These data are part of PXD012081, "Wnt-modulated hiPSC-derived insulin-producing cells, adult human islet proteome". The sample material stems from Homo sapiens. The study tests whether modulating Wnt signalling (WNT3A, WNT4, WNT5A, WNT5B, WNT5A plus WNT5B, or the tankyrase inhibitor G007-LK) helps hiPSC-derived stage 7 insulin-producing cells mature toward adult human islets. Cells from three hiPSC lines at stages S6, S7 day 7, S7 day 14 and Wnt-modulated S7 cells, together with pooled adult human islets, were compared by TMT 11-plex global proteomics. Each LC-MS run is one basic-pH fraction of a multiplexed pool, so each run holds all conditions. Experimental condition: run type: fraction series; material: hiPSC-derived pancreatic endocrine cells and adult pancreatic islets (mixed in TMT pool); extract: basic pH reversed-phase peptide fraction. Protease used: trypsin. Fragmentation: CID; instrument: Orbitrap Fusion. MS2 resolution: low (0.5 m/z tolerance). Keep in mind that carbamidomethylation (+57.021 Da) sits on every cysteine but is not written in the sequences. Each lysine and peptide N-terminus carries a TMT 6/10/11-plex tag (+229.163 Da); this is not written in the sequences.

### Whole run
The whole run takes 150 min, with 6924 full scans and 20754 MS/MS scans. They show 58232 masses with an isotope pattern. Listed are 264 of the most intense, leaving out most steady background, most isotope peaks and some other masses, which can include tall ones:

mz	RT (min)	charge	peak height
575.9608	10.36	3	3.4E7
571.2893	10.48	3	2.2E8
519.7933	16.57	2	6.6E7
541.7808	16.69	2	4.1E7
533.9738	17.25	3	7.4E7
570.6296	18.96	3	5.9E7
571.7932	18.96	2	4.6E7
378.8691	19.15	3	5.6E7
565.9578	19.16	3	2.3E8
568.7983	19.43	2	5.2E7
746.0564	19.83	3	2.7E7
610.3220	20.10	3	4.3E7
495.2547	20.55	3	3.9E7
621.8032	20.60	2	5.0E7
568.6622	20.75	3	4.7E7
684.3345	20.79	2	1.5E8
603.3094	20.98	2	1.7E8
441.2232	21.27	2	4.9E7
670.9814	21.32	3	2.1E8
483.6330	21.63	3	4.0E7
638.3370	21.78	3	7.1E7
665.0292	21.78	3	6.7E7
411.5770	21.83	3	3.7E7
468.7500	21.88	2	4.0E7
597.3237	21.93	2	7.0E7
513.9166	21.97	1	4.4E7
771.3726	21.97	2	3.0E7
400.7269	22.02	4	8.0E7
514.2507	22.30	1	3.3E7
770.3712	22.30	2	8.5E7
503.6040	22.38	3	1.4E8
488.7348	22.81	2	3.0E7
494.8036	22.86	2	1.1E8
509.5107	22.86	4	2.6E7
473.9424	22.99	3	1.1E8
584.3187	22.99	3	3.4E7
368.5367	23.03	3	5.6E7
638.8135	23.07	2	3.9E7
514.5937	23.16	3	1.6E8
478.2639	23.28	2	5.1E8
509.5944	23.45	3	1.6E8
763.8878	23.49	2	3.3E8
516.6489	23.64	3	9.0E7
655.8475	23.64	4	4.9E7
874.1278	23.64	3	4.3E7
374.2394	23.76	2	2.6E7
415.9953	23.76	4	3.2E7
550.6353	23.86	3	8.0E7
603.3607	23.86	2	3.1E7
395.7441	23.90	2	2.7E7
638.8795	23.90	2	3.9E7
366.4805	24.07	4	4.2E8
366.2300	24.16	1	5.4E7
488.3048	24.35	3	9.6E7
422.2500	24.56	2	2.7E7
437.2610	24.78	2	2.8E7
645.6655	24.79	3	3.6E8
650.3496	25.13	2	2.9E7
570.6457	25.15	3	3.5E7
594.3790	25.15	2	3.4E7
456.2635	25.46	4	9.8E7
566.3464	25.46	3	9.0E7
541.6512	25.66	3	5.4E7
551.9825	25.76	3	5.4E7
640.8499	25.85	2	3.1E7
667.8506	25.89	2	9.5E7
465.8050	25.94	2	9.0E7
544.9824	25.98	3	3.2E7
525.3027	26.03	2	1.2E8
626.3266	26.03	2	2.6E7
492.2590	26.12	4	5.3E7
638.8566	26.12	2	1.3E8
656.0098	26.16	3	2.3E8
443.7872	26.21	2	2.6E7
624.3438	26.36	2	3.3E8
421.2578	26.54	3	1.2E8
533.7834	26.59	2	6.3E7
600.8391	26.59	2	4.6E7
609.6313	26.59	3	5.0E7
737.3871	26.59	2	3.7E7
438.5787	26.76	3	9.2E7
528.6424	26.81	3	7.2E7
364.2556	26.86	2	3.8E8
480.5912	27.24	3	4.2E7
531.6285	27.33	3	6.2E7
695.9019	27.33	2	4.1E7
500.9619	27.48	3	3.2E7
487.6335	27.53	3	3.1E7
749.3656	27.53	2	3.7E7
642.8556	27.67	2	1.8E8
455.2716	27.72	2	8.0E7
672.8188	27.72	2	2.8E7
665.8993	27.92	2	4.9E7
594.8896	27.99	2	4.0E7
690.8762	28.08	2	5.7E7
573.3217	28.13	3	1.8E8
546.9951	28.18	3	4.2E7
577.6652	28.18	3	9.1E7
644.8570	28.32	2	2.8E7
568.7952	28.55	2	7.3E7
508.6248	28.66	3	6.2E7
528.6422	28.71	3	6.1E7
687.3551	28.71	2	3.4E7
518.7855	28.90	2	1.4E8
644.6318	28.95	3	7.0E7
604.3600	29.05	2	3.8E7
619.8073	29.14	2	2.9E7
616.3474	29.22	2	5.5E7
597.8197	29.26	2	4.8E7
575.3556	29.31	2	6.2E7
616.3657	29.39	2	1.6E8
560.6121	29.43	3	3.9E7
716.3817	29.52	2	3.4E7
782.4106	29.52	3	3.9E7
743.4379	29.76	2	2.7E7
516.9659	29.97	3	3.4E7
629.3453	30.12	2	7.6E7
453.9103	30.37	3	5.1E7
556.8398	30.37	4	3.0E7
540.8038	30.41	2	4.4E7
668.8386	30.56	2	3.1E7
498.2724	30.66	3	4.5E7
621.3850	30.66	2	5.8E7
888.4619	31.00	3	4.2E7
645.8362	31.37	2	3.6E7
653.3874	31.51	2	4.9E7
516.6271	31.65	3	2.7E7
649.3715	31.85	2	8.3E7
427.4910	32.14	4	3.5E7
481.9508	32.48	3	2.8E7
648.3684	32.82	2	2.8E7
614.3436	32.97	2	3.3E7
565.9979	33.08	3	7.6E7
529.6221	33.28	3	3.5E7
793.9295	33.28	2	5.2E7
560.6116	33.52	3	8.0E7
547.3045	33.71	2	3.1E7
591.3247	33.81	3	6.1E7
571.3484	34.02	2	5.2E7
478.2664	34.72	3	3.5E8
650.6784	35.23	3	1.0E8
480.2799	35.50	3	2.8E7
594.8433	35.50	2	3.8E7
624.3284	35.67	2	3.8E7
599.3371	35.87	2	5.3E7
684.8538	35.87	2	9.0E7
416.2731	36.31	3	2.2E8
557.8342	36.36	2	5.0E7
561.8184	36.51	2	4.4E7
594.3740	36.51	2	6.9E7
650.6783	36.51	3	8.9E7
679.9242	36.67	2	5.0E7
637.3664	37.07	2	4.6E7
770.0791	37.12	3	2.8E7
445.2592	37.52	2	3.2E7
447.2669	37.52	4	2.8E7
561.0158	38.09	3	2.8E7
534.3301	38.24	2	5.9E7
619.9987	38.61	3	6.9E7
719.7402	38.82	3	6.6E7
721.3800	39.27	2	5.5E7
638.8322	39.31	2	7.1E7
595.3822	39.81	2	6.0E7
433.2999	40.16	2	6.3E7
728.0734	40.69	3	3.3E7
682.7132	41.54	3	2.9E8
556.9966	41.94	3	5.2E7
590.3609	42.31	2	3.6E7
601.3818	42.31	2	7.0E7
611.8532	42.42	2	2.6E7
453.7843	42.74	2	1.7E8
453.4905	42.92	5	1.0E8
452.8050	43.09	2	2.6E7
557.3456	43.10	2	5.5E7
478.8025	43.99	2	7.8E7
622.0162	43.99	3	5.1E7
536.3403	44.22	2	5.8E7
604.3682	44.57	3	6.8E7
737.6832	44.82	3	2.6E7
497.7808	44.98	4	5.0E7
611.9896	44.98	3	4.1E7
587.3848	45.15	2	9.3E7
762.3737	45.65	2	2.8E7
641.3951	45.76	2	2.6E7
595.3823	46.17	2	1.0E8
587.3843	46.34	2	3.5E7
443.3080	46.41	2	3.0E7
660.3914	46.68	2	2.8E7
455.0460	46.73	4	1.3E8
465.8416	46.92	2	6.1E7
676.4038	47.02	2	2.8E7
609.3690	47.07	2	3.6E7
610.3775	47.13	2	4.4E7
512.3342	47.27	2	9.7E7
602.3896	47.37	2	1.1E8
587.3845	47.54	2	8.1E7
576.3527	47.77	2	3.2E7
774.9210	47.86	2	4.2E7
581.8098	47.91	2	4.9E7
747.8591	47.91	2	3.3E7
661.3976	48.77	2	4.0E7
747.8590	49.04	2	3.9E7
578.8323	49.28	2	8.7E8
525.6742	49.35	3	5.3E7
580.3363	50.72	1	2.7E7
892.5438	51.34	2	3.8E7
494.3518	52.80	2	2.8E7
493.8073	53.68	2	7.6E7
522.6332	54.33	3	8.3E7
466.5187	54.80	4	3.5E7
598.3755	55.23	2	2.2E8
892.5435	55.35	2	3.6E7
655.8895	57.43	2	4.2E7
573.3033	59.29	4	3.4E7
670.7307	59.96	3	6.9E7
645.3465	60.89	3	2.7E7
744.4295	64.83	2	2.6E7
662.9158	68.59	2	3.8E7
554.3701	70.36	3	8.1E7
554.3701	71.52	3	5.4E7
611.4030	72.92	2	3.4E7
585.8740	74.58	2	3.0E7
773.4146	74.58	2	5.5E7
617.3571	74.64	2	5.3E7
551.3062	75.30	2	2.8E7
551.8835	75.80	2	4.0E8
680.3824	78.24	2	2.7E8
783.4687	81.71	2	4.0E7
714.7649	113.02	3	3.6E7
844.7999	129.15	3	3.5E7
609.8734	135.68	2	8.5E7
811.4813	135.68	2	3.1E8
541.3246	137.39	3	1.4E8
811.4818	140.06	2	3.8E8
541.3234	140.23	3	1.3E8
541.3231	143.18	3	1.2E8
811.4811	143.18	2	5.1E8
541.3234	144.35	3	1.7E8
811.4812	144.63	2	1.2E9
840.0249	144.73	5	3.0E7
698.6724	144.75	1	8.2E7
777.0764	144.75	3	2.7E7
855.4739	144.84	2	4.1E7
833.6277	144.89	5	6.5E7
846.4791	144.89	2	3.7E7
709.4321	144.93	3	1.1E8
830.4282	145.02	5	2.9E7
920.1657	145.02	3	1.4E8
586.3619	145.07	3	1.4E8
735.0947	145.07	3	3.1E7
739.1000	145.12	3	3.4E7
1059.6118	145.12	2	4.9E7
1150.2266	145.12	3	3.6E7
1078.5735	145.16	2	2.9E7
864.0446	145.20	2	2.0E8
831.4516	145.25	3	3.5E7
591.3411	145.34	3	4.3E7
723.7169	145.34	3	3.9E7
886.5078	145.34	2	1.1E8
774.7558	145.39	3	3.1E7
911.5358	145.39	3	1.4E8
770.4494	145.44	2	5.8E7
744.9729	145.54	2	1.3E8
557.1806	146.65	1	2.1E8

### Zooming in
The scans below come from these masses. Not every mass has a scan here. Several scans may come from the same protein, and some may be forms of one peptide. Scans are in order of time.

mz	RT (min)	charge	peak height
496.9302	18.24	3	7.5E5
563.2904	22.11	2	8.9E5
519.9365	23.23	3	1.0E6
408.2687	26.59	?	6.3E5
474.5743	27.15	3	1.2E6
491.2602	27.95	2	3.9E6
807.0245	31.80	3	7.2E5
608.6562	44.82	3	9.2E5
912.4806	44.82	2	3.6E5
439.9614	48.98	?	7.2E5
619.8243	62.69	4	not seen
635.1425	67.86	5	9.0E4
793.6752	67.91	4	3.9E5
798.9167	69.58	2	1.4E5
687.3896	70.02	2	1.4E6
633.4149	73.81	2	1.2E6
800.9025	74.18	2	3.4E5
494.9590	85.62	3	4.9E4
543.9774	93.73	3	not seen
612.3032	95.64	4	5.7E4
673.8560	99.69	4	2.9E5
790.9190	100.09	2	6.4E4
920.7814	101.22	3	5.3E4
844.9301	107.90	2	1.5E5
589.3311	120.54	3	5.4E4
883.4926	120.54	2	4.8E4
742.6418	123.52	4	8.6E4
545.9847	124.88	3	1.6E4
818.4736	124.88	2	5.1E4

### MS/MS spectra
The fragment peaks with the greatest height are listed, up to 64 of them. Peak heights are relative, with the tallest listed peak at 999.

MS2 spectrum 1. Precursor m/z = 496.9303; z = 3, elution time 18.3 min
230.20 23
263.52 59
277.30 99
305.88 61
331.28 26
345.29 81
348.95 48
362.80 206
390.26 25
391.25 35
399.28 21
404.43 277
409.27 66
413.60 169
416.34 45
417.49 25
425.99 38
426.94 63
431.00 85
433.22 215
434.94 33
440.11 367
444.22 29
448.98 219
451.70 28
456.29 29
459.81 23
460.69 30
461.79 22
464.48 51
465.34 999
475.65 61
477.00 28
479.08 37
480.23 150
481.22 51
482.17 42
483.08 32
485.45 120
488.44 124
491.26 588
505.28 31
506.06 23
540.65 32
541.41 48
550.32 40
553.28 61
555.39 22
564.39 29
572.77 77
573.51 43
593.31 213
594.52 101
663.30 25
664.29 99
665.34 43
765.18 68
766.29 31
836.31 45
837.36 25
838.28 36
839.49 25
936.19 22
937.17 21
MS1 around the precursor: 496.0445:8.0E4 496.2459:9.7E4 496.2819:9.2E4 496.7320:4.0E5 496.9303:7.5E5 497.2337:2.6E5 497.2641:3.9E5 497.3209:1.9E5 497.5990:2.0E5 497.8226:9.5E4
Hits:
* DAHGNTALAYAR	99%
Source protein: Arf-GAP with GTPase, ANK repeat and PH domain-containing protein 1 (AGAP1, Q9UPQ3)
Fragment ions: 277.30 = b3^2+ | 345.29 = b1 | 362.80 = b5^2+ | 404.43 = b6-H2O^2+ | 409.27 = y3 | 413.60 = b6^2+ | 416.34 = b2 | 440.11 = y8^2+ | 448.98 = b7^2+ | 480.23 = y4 | 481.22 = y4 isotope | 491.26 = prec-H2O^3+ | 505.28 = b8^2+ | 553.28 = b3 | 572.77 = y11^2+ | 593.31 = y5 | 664.29 = y6 | 665.34 = y6 isotope

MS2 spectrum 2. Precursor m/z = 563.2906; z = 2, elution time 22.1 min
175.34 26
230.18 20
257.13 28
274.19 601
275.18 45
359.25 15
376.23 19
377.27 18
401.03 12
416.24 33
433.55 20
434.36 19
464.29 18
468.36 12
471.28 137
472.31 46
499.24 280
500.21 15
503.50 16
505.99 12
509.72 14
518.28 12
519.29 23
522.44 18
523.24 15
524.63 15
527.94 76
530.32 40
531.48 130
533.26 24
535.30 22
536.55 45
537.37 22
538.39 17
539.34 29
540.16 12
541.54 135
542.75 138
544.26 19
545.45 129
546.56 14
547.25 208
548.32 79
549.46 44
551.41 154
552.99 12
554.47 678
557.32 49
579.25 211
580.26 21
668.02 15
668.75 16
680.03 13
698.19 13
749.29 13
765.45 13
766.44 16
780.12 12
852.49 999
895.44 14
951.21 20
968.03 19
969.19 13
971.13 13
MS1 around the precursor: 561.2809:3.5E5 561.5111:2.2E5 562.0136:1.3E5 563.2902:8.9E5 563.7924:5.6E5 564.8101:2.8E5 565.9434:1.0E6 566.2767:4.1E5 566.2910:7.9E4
Hits:
* FSDTGDVR	98%
Source protein: VPS10 domain-containing receptor SorCS2 (SORCS2, Q96PQ0)
Fragment ions: 175.34 = y1 | 257.13 = y2-NH3 | 274.19 = y2 | 530.32 = y5-NH3 | 547.25 = y5 | 548.32 = y5 isotope | 551.41 = a3 | 554.47 = prec-H2O^2+ | 579.25 = b3 | 580.26 = b3 isotope | 852.49 = b6

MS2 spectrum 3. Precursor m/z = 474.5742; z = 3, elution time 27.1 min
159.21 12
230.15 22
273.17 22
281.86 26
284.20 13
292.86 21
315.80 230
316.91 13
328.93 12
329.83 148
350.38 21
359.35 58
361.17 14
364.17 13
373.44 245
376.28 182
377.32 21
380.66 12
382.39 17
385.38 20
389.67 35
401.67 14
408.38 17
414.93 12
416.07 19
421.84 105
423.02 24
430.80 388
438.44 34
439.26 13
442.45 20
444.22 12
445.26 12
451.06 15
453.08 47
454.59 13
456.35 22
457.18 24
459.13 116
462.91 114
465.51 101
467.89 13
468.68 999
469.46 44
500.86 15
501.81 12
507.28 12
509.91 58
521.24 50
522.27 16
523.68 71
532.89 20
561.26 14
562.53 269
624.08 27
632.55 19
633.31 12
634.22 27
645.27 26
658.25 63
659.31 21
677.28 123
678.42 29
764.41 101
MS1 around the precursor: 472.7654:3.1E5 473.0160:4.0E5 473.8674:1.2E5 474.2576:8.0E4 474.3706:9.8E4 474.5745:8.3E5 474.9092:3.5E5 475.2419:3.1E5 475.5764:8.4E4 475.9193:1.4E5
Hits:
* MCHSDWK	99%
Source protein: Collagen alpha-1(I) chain (COL1A1, P02452)
Fragment ions: 329.83 = b3^2+ | 373.44 = b4^2+ | 376.28 = y1 | 377.32 = y1 isotope | 421.84 = b5-H2O^2+ | 430.80 = b5^2+ | 468.68 = prec-H2O^3+ | 521.24 = b2 | 522.27 = b2 isotope | 523.68 = b6^2+ | 562.53 = y2 | 658.25 = b3 | 677.28 = y3 | 678.42 = y3 isotope | 764.41 = y4

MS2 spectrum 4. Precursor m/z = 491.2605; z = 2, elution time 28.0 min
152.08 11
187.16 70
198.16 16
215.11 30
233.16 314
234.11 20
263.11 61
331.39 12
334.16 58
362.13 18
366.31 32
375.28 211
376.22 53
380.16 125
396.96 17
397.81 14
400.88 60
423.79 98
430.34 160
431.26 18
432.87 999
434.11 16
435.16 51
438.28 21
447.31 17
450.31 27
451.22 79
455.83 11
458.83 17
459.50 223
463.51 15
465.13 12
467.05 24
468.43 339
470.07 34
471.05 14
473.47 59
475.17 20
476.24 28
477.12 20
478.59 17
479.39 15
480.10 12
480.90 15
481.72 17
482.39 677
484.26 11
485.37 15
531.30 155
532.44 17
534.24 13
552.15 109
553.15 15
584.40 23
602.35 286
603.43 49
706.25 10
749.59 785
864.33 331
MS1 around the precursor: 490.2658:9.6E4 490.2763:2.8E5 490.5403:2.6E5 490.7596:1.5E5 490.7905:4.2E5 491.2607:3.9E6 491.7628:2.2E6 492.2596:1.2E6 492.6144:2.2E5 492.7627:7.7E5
Hits:
* TVTAM(+15.99)DV	99%
Source protein: Histone H4 (H4C1, P62805)
Fragment ions: 215.11 = y2-H2O | 233.16 = y2 | 380.16 = y3 | 430.34 = b2 | 431.26 = b2 isotope | 451.22 = y4 | 482.39 = prec-H2O^2+ | 531.30 = b3 | 532.44 = b3 isotope | 552.15 = y5 | 553.15 = y5 isotope | 584.40 = b4-H2O | 602.35 = b4 | 603.43 = b4 isotope | 749.59 = b5 | 864.33 = b6

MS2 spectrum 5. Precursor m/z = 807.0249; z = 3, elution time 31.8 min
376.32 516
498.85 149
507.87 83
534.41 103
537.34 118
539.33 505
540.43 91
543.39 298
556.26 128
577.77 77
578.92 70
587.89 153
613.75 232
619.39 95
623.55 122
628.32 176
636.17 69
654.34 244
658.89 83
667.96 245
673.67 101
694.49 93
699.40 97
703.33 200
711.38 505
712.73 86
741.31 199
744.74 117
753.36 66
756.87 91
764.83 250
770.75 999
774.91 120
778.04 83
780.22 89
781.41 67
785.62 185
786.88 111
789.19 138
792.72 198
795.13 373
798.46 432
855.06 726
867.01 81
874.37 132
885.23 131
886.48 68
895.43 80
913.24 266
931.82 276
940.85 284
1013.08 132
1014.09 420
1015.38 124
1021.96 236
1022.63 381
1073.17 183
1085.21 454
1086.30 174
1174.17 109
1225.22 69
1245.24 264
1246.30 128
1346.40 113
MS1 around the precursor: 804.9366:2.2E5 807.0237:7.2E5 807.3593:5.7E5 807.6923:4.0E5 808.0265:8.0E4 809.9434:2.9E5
Hits:
* YYGQGSEACTCDSGDYK	99%
Source protein: Extracellular sulfatase Sulf-2 (SULF2, Q8IWU5)
Fragment ions: 376.32 = y1 | 534.41 = b8-H2O^2+ | 537.34 = y7^2+ | 539.33 = y2 | 540.43 = y2 isotope | 543.39 = b8^2+ | 556.26 = b2 | 587.89 = y8^2+ | 623.55 = b9^2+ | 636.17 = y3-H2O | 654.34 = y3 | 667.96 = y9^2+ | 673.67 = b10^2+ | 703.33 = y10^2+ | 711.38 = y4 | 741.31 = b4 | 744.74 = b11-H2O^2+ | 798.46 = y5 or b5 | 855.06 = b13^2+ | 874.37 = b14-H2O^2+ | 885.23 = b6 | 913.24 = y6 | 940.85 = b15^2+ | 1014.09 = y16^2+ | 1022.63 = b16^2+ | 1346.40 = b10

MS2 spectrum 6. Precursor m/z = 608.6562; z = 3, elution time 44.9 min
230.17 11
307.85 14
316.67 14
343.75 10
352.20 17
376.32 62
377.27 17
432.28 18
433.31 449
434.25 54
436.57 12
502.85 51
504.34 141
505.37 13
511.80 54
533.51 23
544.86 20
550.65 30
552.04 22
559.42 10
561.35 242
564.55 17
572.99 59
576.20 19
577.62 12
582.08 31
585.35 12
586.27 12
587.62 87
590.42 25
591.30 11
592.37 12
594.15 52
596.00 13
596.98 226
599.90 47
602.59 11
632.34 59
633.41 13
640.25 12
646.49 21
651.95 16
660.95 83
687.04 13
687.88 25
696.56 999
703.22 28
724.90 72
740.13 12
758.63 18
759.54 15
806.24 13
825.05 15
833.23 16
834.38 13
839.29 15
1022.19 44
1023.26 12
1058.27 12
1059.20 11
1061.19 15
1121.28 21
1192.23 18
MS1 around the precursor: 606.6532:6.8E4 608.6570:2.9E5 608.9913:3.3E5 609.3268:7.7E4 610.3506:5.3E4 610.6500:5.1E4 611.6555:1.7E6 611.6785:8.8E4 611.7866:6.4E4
Hits:
* FNEADSEVAQAGK	99%
Source protein: Isoform Beta of E3 ubiquitin-protein ligase TRIM33 (TRIM33, Q9UPN9-2)
Fragment ions: 376.32 = y1 | 433.31 = y2 | 434.25 = y2 isotope | 502.85 = b7-H2O^2+ | 504.34 = y3 | 505.37 = y3 isotope | 511.80 = b7^2+ | 561.35 = b8^2+ | 587.62 = b9-H2O^2+ | 596.98 = b9^2+ | 632.34 = y4 | 633.41 = y4 isotope | 660.95 = b10^2+ | 696.56 = b11^2+

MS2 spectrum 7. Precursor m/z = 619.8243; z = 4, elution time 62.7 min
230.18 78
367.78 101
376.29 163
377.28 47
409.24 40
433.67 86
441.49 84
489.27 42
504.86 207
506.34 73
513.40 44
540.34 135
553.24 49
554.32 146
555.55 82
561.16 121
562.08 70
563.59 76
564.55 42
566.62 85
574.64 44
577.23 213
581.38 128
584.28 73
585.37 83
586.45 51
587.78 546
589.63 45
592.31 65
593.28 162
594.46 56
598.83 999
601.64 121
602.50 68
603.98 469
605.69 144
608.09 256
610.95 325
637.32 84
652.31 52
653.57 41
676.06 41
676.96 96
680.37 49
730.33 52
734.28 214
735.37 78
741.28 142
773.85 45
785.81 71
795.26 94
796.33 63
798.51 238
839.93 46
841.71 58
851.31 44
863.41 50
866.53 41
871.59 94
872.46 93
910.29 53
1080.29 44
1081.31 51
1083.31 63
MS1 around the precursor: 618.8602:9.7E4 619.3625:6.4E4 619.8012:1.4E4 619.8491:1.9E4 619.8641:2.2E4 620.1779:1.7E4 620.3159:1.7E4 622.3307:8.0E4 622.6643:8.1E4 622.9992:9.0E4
Hits:
* FGFVDAQKEDM(+15.99)PPEHVR	99%
Source protein: Pre-mRNA-processing-splicing factor 8 (PRPF8, Q6P2Q9)
Fragment ions: 367.78 = y6^2+ | 441.49 = y7^2+ | 540.34 = y4 | 553.24 = a3 | 554.32 = y9-H2O^2+ | 581.38 = b3 | 637.32 = y5 | 680.37 = b4 | 734.28 = y6 | 735.37 = y6 isotope | 741.28 = b9^2+ | 795.26 = b5 | 798.51 = b10^2+ | 866.53 = b6

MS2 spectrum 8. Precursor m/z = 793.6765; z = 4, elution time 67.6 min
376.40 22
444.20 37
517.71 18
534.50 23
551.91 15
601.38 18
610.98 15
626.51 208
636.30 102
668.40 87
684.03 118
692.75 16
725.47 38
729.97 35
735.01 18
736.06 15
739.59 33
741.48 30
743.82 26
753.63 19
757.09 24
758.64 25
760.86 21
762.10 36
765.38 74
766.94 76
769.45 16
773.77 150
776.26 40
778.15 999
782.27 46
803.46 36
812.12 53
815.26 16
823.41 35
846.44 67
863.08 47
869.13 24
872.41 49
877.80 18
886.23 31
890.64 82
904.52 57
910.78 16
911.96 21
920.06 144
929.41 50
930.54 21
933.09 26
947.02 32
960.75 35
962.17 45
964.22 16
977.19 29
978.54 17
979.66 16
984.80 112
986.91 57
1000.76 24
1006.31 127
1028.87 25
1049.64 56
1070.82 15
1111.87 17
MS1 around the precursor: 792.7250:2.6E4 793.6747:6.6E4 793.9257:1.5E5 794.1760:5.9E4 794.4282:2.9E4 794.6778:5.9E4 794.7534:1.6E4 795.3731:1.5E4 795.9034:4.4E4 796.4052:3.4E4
Hits:
* KLGEM(+15.99)WNNTAADDKQ(+0.98)PYEK	85%
* KLGEM(+15.99)WNN(+0.98)TAADDKQPYEK	5%
Source protein: High mobility group protein B1 (HMGB1, P09429)
Fragment ions (first sequence): 376.40 = y1 | 626.51 = y6^2+ | 668.40 = y3 | 684.03 = y7^2+ | 739.59 = b3-H2O | 765.38 = y4 | 863.08 = y11^2+ | 920.06 = y12^2+ | 977.19 = y13^2+

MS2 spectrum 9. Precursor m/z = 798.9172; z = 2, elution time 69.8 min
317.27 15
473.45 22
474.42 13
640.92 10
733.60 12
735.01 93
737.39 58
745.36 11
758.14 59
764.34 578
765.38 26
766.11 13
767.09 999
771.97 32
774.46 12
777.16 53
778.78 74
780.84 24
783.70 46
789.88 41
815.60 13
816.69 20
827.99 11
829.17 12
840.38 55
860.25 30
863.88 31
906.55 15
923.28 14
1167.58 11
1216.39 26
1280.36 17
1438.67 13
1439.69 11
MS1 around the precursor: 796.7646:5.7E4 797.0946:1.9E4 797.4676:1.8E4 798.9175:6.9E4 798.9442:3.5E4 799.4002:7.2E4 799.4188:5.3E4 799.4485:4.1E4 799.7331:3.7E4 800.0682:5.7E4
Hits:
* SPIM(+15.99)ADFSSQIR	90%
Source protein: Cullin-associated NEDD8-dissociated protein 2 (CAND2, O75155)
Fragment ions: 737.39 = y6 | 789.88 = prec-H2O^2+ | 860.25 = b6

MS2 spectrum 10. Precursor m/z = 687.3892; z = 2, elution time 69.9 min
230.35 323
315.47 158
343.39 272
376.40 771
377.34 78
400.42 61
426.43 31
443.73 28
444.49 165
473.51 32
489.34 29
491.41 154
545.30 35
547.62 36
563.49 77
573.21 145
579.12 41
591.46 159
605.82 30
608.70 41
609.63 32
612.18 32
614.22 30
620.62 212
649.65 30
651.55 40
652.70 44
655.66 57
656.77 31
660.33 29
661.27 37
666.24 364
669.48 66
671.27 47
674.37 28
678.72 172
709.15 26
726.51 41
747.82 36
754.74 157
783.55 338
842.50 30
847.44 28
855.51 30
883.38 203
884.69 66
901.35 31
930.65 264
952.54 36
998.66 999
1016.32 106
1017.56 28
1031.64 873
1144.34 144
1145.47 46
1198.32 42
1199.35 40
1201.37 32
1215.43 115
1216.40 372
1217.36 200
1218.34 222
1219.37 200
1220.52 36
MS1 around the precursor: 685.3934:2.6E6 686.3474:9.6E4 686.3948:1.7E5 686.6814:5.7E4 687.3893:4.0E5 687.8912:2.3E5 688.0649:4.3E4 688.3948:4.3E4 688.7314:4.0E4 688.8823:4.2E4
Hits:
* ITFYEDK	99%
Source protein: Gamma-crystallin S (CRYGS, P22914)
Fragment ions: 315.47 = a1 | 343.39 = b1 | 376.40 = y1 | 377.34 = y1 isotope | 426.43 = b2-H2O | 444.49 = b2 | 473.51 = y2-H2O | 491.41 = y2 | 563.49 = a3 | 591.46 = b3 | 620.62 = y3 | 678.72 = prec-H2O^2+ | 754.74 = b4 | 783.55 = y4 | 930.65 = y5 | 998.66 = b6 | 1031.64 = y6

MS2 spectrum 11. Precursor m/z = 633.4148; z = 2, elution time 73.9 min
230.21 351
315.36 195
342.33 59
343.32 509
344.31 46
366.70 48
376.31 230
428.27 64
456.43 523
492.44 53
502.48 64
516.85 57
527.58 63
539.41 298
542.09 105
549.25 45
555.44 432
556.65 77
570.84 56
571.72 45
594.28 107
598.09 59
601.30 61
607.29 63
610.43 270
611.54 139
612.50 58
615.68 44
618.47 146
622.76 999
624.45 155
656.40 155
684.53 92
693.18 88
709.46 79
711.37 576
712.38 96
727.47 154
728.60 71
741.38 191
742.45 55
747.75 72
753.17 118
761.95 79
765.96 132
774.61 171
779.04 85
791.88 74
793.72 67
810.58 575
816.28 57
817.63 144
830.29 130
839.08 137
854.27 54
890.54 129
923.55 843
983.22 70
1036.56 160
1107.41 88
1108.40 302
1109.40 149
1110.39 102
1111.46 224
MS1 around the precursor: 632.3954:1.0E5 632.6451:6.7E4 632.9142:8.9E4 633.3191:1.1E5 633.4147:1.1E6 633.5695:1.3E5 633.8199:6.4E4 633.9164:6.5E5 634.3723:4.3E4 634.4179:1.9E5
Hits:
* IIVTAYK	99%
Source protein: Retinoblastoma-associated protein (RB1, P06400)
Fragment ions: 315.36 = a1 | 343.32 = b1 | 376.31 = y1 | 456.43 = b2 | 527.58 = a3 | 539.41 = y2 | 555.44 = b3 | 610.43 = y3 | 611.54 = y3 isotope | 624.45 = prec-H2O^2+ | 656.40 = b4 | 709.46 = b5-H2O | 711.37 = y4 | 712.38 = y4 isotope | 727.47 = b5 | 728.60 = b5 isotope | 810.58 = y5 | 890.54 = b6 | 923.55 = y6

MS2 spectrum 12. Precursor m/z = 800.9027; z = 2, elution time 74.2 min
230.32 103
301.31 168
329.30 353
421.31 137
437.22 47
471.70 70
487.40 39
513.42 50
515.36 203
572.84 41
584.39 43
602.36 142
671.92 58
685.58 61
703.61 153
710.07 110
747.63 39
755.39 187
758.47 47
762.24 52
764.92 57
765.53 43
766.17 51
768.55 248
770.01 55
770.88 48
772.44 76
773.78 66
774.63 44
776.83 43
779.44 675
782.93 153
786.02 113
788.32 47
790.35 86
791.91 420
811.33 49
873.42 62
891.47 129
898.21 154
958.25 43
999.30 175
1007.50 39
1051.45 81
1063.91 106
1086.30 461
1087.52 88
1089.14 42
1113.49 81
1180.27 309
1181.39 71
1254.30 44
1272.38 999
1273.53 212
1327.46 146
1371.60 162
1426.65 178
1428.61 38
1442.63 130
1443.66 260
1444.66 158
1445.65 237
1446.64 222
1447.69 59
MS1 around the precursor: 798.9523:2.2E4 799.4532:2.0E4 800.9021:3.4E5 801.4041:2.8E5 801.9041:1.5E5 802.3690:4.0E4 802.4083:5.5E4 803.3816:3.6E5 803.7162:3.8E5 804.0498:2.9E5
Hits:
* VWSTSTCEFVR	99%
Source protein: F-box/WD repeat-containing protein 11 (FBXW11, Q9UKB1)
Fragment ions: 301.31 = a1 | 329.30 = b1 | 421.31 = y3 | 487.40 = a2 | 515.36 = b2 | 584.39 = b3-H2O | 602.36 = b3 | 710.07 = y5 | 772.44 = b5-H2O | 790.35 = b5 | 791.91 = prec-H2O^2+ | 811.33 = y6 | 873.42 = b6-H2O | 891.47 = b6 | 898.21 = y7 | 999.30 = y8 | 1051.45 = b7 | 1086.30 = y9 | 1180.27 = b8 | 1181.39 = b8 isotope | 1272.38 = y10 | 1273.53 = y10 isotope | 1327.46 = b9 | 1426.65 = b10

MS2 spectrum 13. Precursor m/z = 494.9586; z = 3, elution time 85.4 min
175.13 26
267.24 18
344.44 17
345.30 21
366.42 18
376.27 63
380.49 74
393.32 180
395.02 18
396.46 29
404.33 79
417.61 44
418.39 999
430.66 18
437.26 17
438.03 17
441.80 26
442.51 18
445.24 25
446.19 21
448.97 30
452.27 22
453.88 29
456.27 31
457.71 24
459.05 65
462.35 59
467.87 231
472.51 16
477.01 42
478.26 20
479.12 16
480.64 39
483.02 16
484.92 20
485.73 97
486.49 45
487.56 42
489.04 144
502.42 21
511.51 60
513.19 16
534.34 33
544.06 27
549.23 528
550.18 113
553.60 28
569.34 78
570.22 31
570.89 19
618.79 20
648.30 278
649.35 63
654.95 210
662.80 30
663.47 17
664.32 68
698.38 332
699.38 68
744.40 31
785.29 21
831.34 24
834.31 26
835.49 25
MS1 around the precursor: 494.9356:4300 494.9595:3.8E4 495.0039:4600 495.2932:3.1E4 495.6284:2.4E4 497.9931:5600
Hits:
* IILEHVSTWR	99%
Source protein: COMM domain-containing protein 9 (COMMD9, Q9P000)
Fragment ions: 175.13 = y1 | 393.32 = y6^2+ | 418.39 = b5^2+ | 456.27 = b2 | 457.71 = y7^2+ | 462.35 = y3 | 467.87 = b6^2+ | 489.04 = prec-H2O^3+ | 549.23 = y4 | 550.18 = y4 isotope | 569.34 = b3 | 570.22 = b3 isotope | 648.30 = y5 | 649.35 = y5 isotope | 654.95 = b9^2+ | 698.38 = b4 | 699.38 = b4 isotope | 785.29 = y6

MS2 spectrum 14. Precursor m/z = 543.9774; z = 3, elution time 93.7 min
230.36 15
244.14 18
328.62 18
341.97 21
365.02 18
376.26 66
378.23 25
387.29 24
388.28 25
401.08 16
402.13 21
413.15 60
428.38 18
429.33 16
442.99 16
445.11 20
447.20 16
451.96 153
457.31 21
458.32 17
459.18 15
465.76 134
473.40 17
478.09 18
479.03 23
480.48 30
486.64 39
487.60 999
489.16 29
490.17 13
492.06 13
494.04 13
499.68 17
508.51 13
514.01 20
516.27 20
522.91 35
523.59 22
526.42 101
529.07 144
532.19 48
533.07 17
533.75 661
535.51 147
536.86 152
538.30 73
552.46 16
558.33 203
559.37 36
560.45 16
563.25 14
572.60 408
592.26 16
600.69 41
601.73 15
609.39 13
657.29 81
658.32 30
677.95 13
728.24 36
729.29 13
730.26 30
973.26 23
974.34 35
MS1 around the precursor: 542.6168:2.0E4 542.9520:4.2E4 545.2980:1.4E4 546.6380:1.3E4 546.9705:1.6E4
Hits:
* VVPTFEAVAPQSR	99%
Source protein: HAUS augmin-like complex subunit 5 (HAUS5, O94927)
Fragment ions: 451.96 = b6^2+ | 487.60 = b7^2+ | 536.86 = b8^2+ | 558.33 = y5 | 559.37 = y5 isotope | 572.60 = b9^2+ | 657.29 = y6 | 658.32 = y6 isotope

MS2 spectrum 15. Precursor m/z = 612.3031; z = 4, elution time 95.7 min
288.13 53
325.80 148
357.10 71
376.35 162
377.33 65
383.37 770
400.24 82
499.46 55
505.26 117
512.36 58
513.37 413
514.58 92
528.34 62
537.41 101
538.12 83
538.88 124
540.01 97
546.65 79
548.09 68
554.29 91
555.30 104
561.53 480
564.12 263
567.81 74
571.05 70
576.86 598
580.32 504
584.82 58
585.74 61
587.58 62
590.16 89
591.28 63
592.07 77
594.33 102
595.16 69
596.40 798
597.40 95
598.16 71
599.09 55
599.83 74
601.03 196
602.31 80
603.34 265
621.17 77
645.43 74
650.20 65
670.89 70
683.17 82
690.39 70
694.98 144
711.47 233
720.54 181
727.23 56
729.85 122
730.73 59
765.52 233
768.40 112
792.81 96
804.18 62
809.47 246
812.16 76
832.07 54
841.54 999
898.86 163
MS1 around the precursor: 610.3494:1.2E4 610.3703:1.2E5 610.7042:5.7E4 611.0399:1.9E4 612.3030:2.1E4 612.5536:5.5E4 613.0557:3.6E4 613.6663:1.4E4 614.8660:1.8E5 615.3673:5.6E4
Hits:
* GIIHDPYSEFM(+15.99)VEEHELR	99%
Source protein: Gamma-tubulin complex component 2 (TUBGCP2, Q9BSJ2)
Fragment ions: 288.13 = y2 | 325.80 = b4^2+ | 383.37 = b5^2+ | 400.24 = b2 | 513.37 = b3 | 554.29 = y4 | 561.53 = y13^3+ | 603.34 = y9^2+ | 683.17 = y5 or y16^3+ | 694.98 = b10^2+ | 711.47 = y11^2+ | 765.52 = b5 | 768.40 = b11^2+ | 792.81 = y12^2+ | 841.54 = y13^2+ | 898.86 = y14^2+

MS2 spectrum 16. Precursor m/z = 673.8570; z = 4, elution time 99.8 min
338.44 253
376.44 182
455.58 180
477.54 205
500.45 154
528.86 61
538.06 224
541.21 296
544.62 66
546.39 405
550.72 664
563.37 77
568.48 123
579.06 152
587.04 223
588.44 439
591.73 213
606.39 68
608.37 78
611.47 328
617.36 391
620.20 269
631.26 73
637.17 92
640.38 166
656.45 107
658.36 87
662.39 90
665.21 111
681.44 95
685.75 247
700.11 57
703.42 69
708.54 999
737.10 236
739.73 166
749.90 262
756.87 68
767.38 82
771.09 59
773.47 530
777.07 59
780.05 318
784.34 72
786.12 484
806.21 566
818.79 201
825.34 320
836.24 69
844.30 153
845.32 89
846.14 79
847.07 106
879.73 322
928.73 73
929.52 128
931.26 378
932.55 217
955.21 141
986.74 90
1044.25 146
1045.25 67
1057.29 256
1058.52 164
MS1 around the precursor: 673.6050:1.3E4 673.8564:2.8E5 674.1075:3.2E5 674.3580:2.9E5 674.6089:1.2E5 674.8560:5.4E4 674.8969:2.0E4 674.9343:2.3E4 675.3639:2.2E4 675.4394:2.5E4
Hits:
* YYEVSADKPHLSYLTEYR	99%
Source protein: Coronin-2A (CORO2A, Q92828)
Fragment ions: 338.44 = y2 | 546.39 = y11^3+ | 550.72 = b10^3+ | 568.48 = y4 | 588.44 = b11^3+ | 591.73 = y9^2+ | 608.37 = y13^3+ | 617.36 = b12^3+ | 637.17 = y14^3+ | 681.44 = y5 | 784.34 = b4 | 786.12 = b16^3+ | 818.79 = y11^2+ | 825.34 = b10^2+ | 844.30 = y6 | 845.32 = y6 isotope | 931.26 = y7 | 955.21 = y14^2+

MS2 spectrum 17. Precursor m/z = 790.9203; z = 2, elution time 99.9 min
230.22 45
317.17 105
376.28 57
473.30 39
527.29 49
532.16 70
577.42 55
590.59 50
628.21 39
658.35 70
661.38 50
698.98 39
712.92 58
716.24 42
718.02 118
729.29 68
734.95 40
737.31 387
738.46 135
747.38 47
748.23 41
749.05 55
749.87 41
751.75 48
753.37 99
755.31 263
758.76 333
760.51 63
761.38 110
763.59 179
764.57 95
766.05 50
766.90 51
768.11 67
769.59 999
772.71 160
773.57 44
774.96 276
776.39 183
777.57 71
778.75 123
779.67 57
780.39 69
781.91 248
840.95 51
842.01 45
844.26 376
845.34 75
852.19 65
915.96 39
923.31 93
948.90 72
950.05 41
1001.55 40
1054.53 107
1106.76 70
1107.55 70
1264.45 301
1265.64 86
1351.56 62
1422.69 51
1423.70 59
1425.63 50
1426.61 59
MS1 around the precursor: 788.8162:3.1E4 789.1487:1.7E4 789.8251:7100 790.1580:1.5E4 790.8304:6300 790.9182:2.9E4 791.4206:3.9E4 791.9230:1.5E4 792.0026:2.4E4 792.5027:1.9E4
Hits:
* SPIMADFSSQIR	99%
Source protein: Cullin-associated NEDD8-dissociated protein 2 (CAND2, O75155)
Fragment ions: 317.17 = b1 | 527.29 = b3 | 658.35 = b4 | 729.29 = b5 | 737.31 = y6 | 738.46 = y6 isotope | 781.91 = prec-H2O^2+ | 844.26 = b6 | 845.34 = b6 isotope | 852.19 = y7 | 923.31 = y8 | 1054.53 = y9 | 1264.45 = y11 | 1265.64 = y11 isotope

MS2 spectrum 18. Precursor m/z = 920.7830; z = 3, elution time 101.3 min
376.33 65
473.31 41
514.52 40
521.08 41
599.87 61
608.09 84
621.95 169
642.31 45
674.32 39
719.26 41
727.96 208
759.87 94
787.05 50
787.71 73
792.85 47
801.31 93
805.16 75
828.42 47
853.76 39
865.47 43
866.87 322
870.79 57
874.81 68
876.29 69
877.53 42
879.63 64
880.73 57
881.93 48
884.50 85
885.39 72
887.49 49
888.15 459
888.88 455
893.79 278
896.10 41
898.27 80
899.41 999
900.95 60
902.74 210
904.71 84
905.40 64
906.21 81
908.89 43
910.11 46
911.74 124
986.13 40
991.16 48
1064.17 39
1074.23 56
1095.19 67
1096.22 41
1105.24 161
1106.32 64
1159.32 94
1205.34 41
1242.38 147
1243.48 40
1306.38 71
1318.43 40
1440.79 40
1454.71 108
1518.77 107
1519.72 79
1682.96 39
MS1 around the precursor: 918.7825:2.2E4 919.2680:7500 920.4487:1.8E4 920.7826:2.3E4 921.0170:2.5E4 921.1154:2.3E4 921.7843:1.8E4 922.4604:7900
Hits: unidentified

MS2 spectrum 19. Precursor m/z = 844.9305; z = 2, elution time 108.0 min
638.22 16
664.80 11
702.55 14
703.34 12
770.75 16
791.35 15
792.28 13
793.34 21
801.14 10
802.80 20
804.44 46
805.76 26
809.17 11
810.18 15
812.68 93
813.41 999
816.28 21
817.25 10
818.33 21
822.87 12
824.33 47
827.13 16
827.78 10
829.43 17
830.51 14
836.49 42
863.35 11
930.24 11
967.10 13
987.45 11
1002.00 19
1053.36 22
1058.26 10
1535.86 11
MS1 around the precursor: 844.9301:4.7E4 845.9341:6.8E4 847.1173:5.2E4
Hits:
* TENELLQM(+15.99)FYR	30%
Source protein: Coronin-2A (CORO2A, Q92828), if the peptide is right
Fragment ions: 816.28 = b5 | 817.25 = b5 isotope

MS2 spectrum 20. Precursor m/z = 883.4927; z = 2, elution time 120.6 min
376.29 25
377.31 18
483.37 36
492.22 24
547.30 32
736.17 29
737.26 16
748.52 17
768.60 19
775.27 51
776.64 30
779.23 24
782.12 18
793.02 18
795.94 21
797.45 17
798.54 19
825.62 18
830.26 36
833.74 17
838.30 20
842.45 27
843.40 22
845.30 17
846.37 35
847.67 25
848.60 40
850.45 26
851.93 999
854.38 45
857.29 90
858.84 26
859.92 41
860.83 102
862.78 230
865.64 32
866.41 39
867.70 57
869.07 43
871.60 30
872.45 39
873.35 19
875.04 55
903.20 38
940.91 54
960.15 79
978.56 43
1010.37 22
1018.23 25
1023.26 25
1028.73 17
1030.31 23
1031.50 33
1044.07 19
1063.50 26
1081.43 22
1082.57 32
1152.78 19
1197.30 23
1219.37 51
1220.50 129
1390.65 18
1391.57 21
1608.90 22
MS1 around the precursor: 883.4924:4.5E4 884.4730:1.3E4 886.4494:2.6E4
Hits:
* M(+15.99)AVPTCLLQMK	90%
Source protein: COMM domain-containing protein 9 (COMMD9, Q9P000)
Fragment ions: 376.29 = y1 | 547.30 = b3 | 748.52 = y4 | 1390.65 = b10

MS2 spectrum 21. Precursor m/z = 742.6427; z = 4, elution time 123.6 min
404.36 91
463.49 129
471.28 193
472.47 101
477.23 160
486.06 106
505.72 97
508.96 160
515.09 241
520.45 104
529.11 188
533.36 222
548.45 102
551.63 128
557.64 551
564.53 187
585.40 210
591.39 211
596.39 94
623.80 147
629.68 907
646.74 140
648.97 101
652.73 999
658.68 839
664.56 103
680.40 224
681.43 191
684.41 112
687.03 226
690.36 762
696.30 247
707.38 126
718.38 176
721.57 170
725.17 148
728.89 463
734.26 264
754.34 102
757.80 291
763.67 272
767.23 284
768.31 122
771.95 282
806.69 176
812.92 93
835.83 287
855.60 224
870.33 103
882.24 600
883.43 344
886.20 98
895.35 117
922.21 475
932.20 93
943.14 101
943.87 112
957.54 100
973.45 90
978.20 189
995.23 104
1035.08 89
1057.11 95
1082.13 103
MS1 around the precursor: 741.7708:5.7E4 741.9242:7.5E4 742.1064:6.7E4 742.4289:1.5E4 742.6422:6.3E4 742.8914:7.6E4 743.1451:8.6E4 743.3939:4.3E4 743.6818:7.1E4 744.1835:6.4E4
Hits:
* LFLDHDKTLQTDSIDSFETQR	99%
Source protein: Retinoblastoma-associated protein (RB1, P06400)
Fragment ions: 404.36 = y3 | 486.06 = b6^2+ | 533.36 = y4 | 557.64 = b10^3+ | 629.68 = b12^3+ | 658.68 = b13^3+ | 664.56 = b7^2+ | 680.40 = y5 | 718.38 = b4 | 767.23 = y6 | 768.31 = y6 isotope | 835.83 = b10^2+ | 855.60 = b5 | 882.24 = y7 | 883.43 = y7 isotope | 886.20 = b11^2+ | 943.87 = b12^2+ | 1057.11 = y16^2+

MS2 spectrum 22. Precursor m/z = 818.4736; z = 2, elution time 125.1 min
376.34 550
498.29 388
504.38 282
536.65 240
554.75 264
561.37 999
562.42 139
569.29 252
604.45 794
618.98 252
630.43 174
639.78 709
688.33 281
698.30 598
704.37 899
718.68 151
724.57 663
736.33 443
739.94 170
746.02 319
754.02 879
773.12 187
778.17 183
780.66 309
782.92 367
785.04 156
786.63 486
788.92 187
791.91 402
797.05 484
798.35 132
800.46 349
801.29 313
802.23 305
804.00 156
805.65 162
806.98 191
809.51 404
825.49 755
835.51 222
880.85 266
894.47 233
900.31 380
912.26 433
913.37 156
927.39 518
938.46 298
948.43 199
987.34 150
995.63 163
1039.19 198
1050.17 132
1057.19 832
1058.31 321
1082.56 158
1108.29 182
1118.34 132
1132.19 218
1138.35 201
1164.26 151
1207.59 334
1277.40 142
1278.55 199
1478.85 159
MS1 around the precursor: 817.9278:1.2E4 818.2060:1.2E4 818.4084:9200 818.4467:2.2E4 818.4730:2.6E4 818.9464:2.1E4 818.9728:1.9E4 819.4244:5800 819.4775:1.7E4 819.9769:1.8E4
Hits:
* ELSELVSICK	99%
Source protein: Inactive phospholipase C-like protein 2 (PLCL2, Q9UPR0)
Fragment ions: 376.34 = y1 | 630.43 = y9-H2O^2+ | 639.78 = y9^2+ | 688.33 = b4 | 736.33 = y4 | 809.51 = prec-H2O^2+ | 835.51 = y5 | 900.31 = b6 | 948.43 = y6 | 987.34 = b7 | 1082.56 = b8-H2O | 1277.40 = y9

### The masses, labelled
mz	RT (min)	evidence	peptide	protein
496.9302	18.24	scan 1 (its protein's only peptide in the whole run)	DAHGNTALAYAR	AGAP1 (rests on one peptide)
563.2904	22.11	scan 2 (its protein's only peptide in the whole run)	FSDTGDVR	SORCS2 (rests on one peptide)
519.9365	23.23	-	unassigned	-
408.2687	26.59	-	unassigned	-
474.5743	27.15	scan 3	MCHSDWK	COL1A1
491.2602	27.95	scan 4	TVTAM(+15.99)DV	H4C1
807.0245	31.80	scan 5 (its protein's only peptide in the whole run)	YYGQGSEACTCDSGDYK	SULF2 (rests on one peptide)
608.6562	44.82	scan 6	FNEADSEVAQAGK	TRIM33
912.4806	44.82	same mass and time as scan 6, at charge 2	FNEADSEVAQAGK	TRIM33
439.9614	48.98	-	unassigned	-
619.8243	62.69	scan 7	FGFVDAQKEDM(+15.99)PPEHVR	PRPF8
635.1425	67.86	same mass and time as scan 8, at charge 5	KLGEM(+15.99)WNNTAADDKQ(+0.98)PYEK (site uncertain)	HMGB1
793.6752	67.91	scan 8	KLGEM(+15.99)WNNTAADDKQ(+0.98)PYEK (site uncertain)	HMGB1
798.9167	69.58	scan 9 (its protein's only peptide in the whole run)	SPIM(+15.99)ADFSSQIR	CAND2 (rests on one peptide)
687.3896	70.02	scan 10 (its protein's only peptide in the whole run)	ITFYEDK	CRYGS (rests on one peptide)
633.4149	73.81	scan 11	IIVTAYK	RB1
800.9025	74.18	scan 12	VWSTSTCEFVR	FBXW11
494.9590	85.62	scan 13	IILEHVSTWR	COMMD9
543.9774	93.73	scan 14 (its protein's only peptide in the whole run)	VVPTFEAVAPQSR	HAUS5 (rests on one peptide)
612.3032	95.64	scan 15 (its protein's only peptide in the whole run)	GIIHDPYSEFM(+15.99)VEEHELR	TUBGCP2 (rests on one peptide)
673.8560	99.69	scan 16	YYEVSADKPHLSYLTEYR	CORO2A
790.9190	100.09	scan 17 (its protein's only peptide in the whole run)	SPIMADFSSQIR	CAND2 (rests on one peptide)
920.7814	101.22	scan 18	unassigned	-
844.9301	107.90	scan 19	TENELLQM(+15.99)FYR (only a guess)	CORO2A, if the peptide is right
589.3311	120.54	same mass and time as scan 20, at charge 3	M(+15.99)AVPTCLLQMK	COMMD9
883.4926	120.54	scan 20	M(+15.99)AVPTCLLQMK	COMMD9
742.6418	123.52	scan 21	LFLDHDKTLQTDSIDSFETQR	RB1
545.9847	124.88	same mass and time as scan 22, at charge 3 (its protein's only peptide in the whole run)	ELSELVSICK	PLCL2 (rests on one peptide)
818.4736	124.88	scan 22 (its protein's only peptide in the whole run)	ELSELVSICK	PLCL2 (rests on one peptide)

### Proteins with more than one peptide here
- Scans 11 and 21: 2 peptides of Retinoblastoma-associated protein (RB1, P06400). These scans cover residues 335-355 and 723-729 of its 928 residues.
- Scans 13 and 20: 2 peptides of COMM domain-containing protein 9 (COMMD9, Q9P000). These scans cover residues 101-110 and 142-152 of its 198 residues.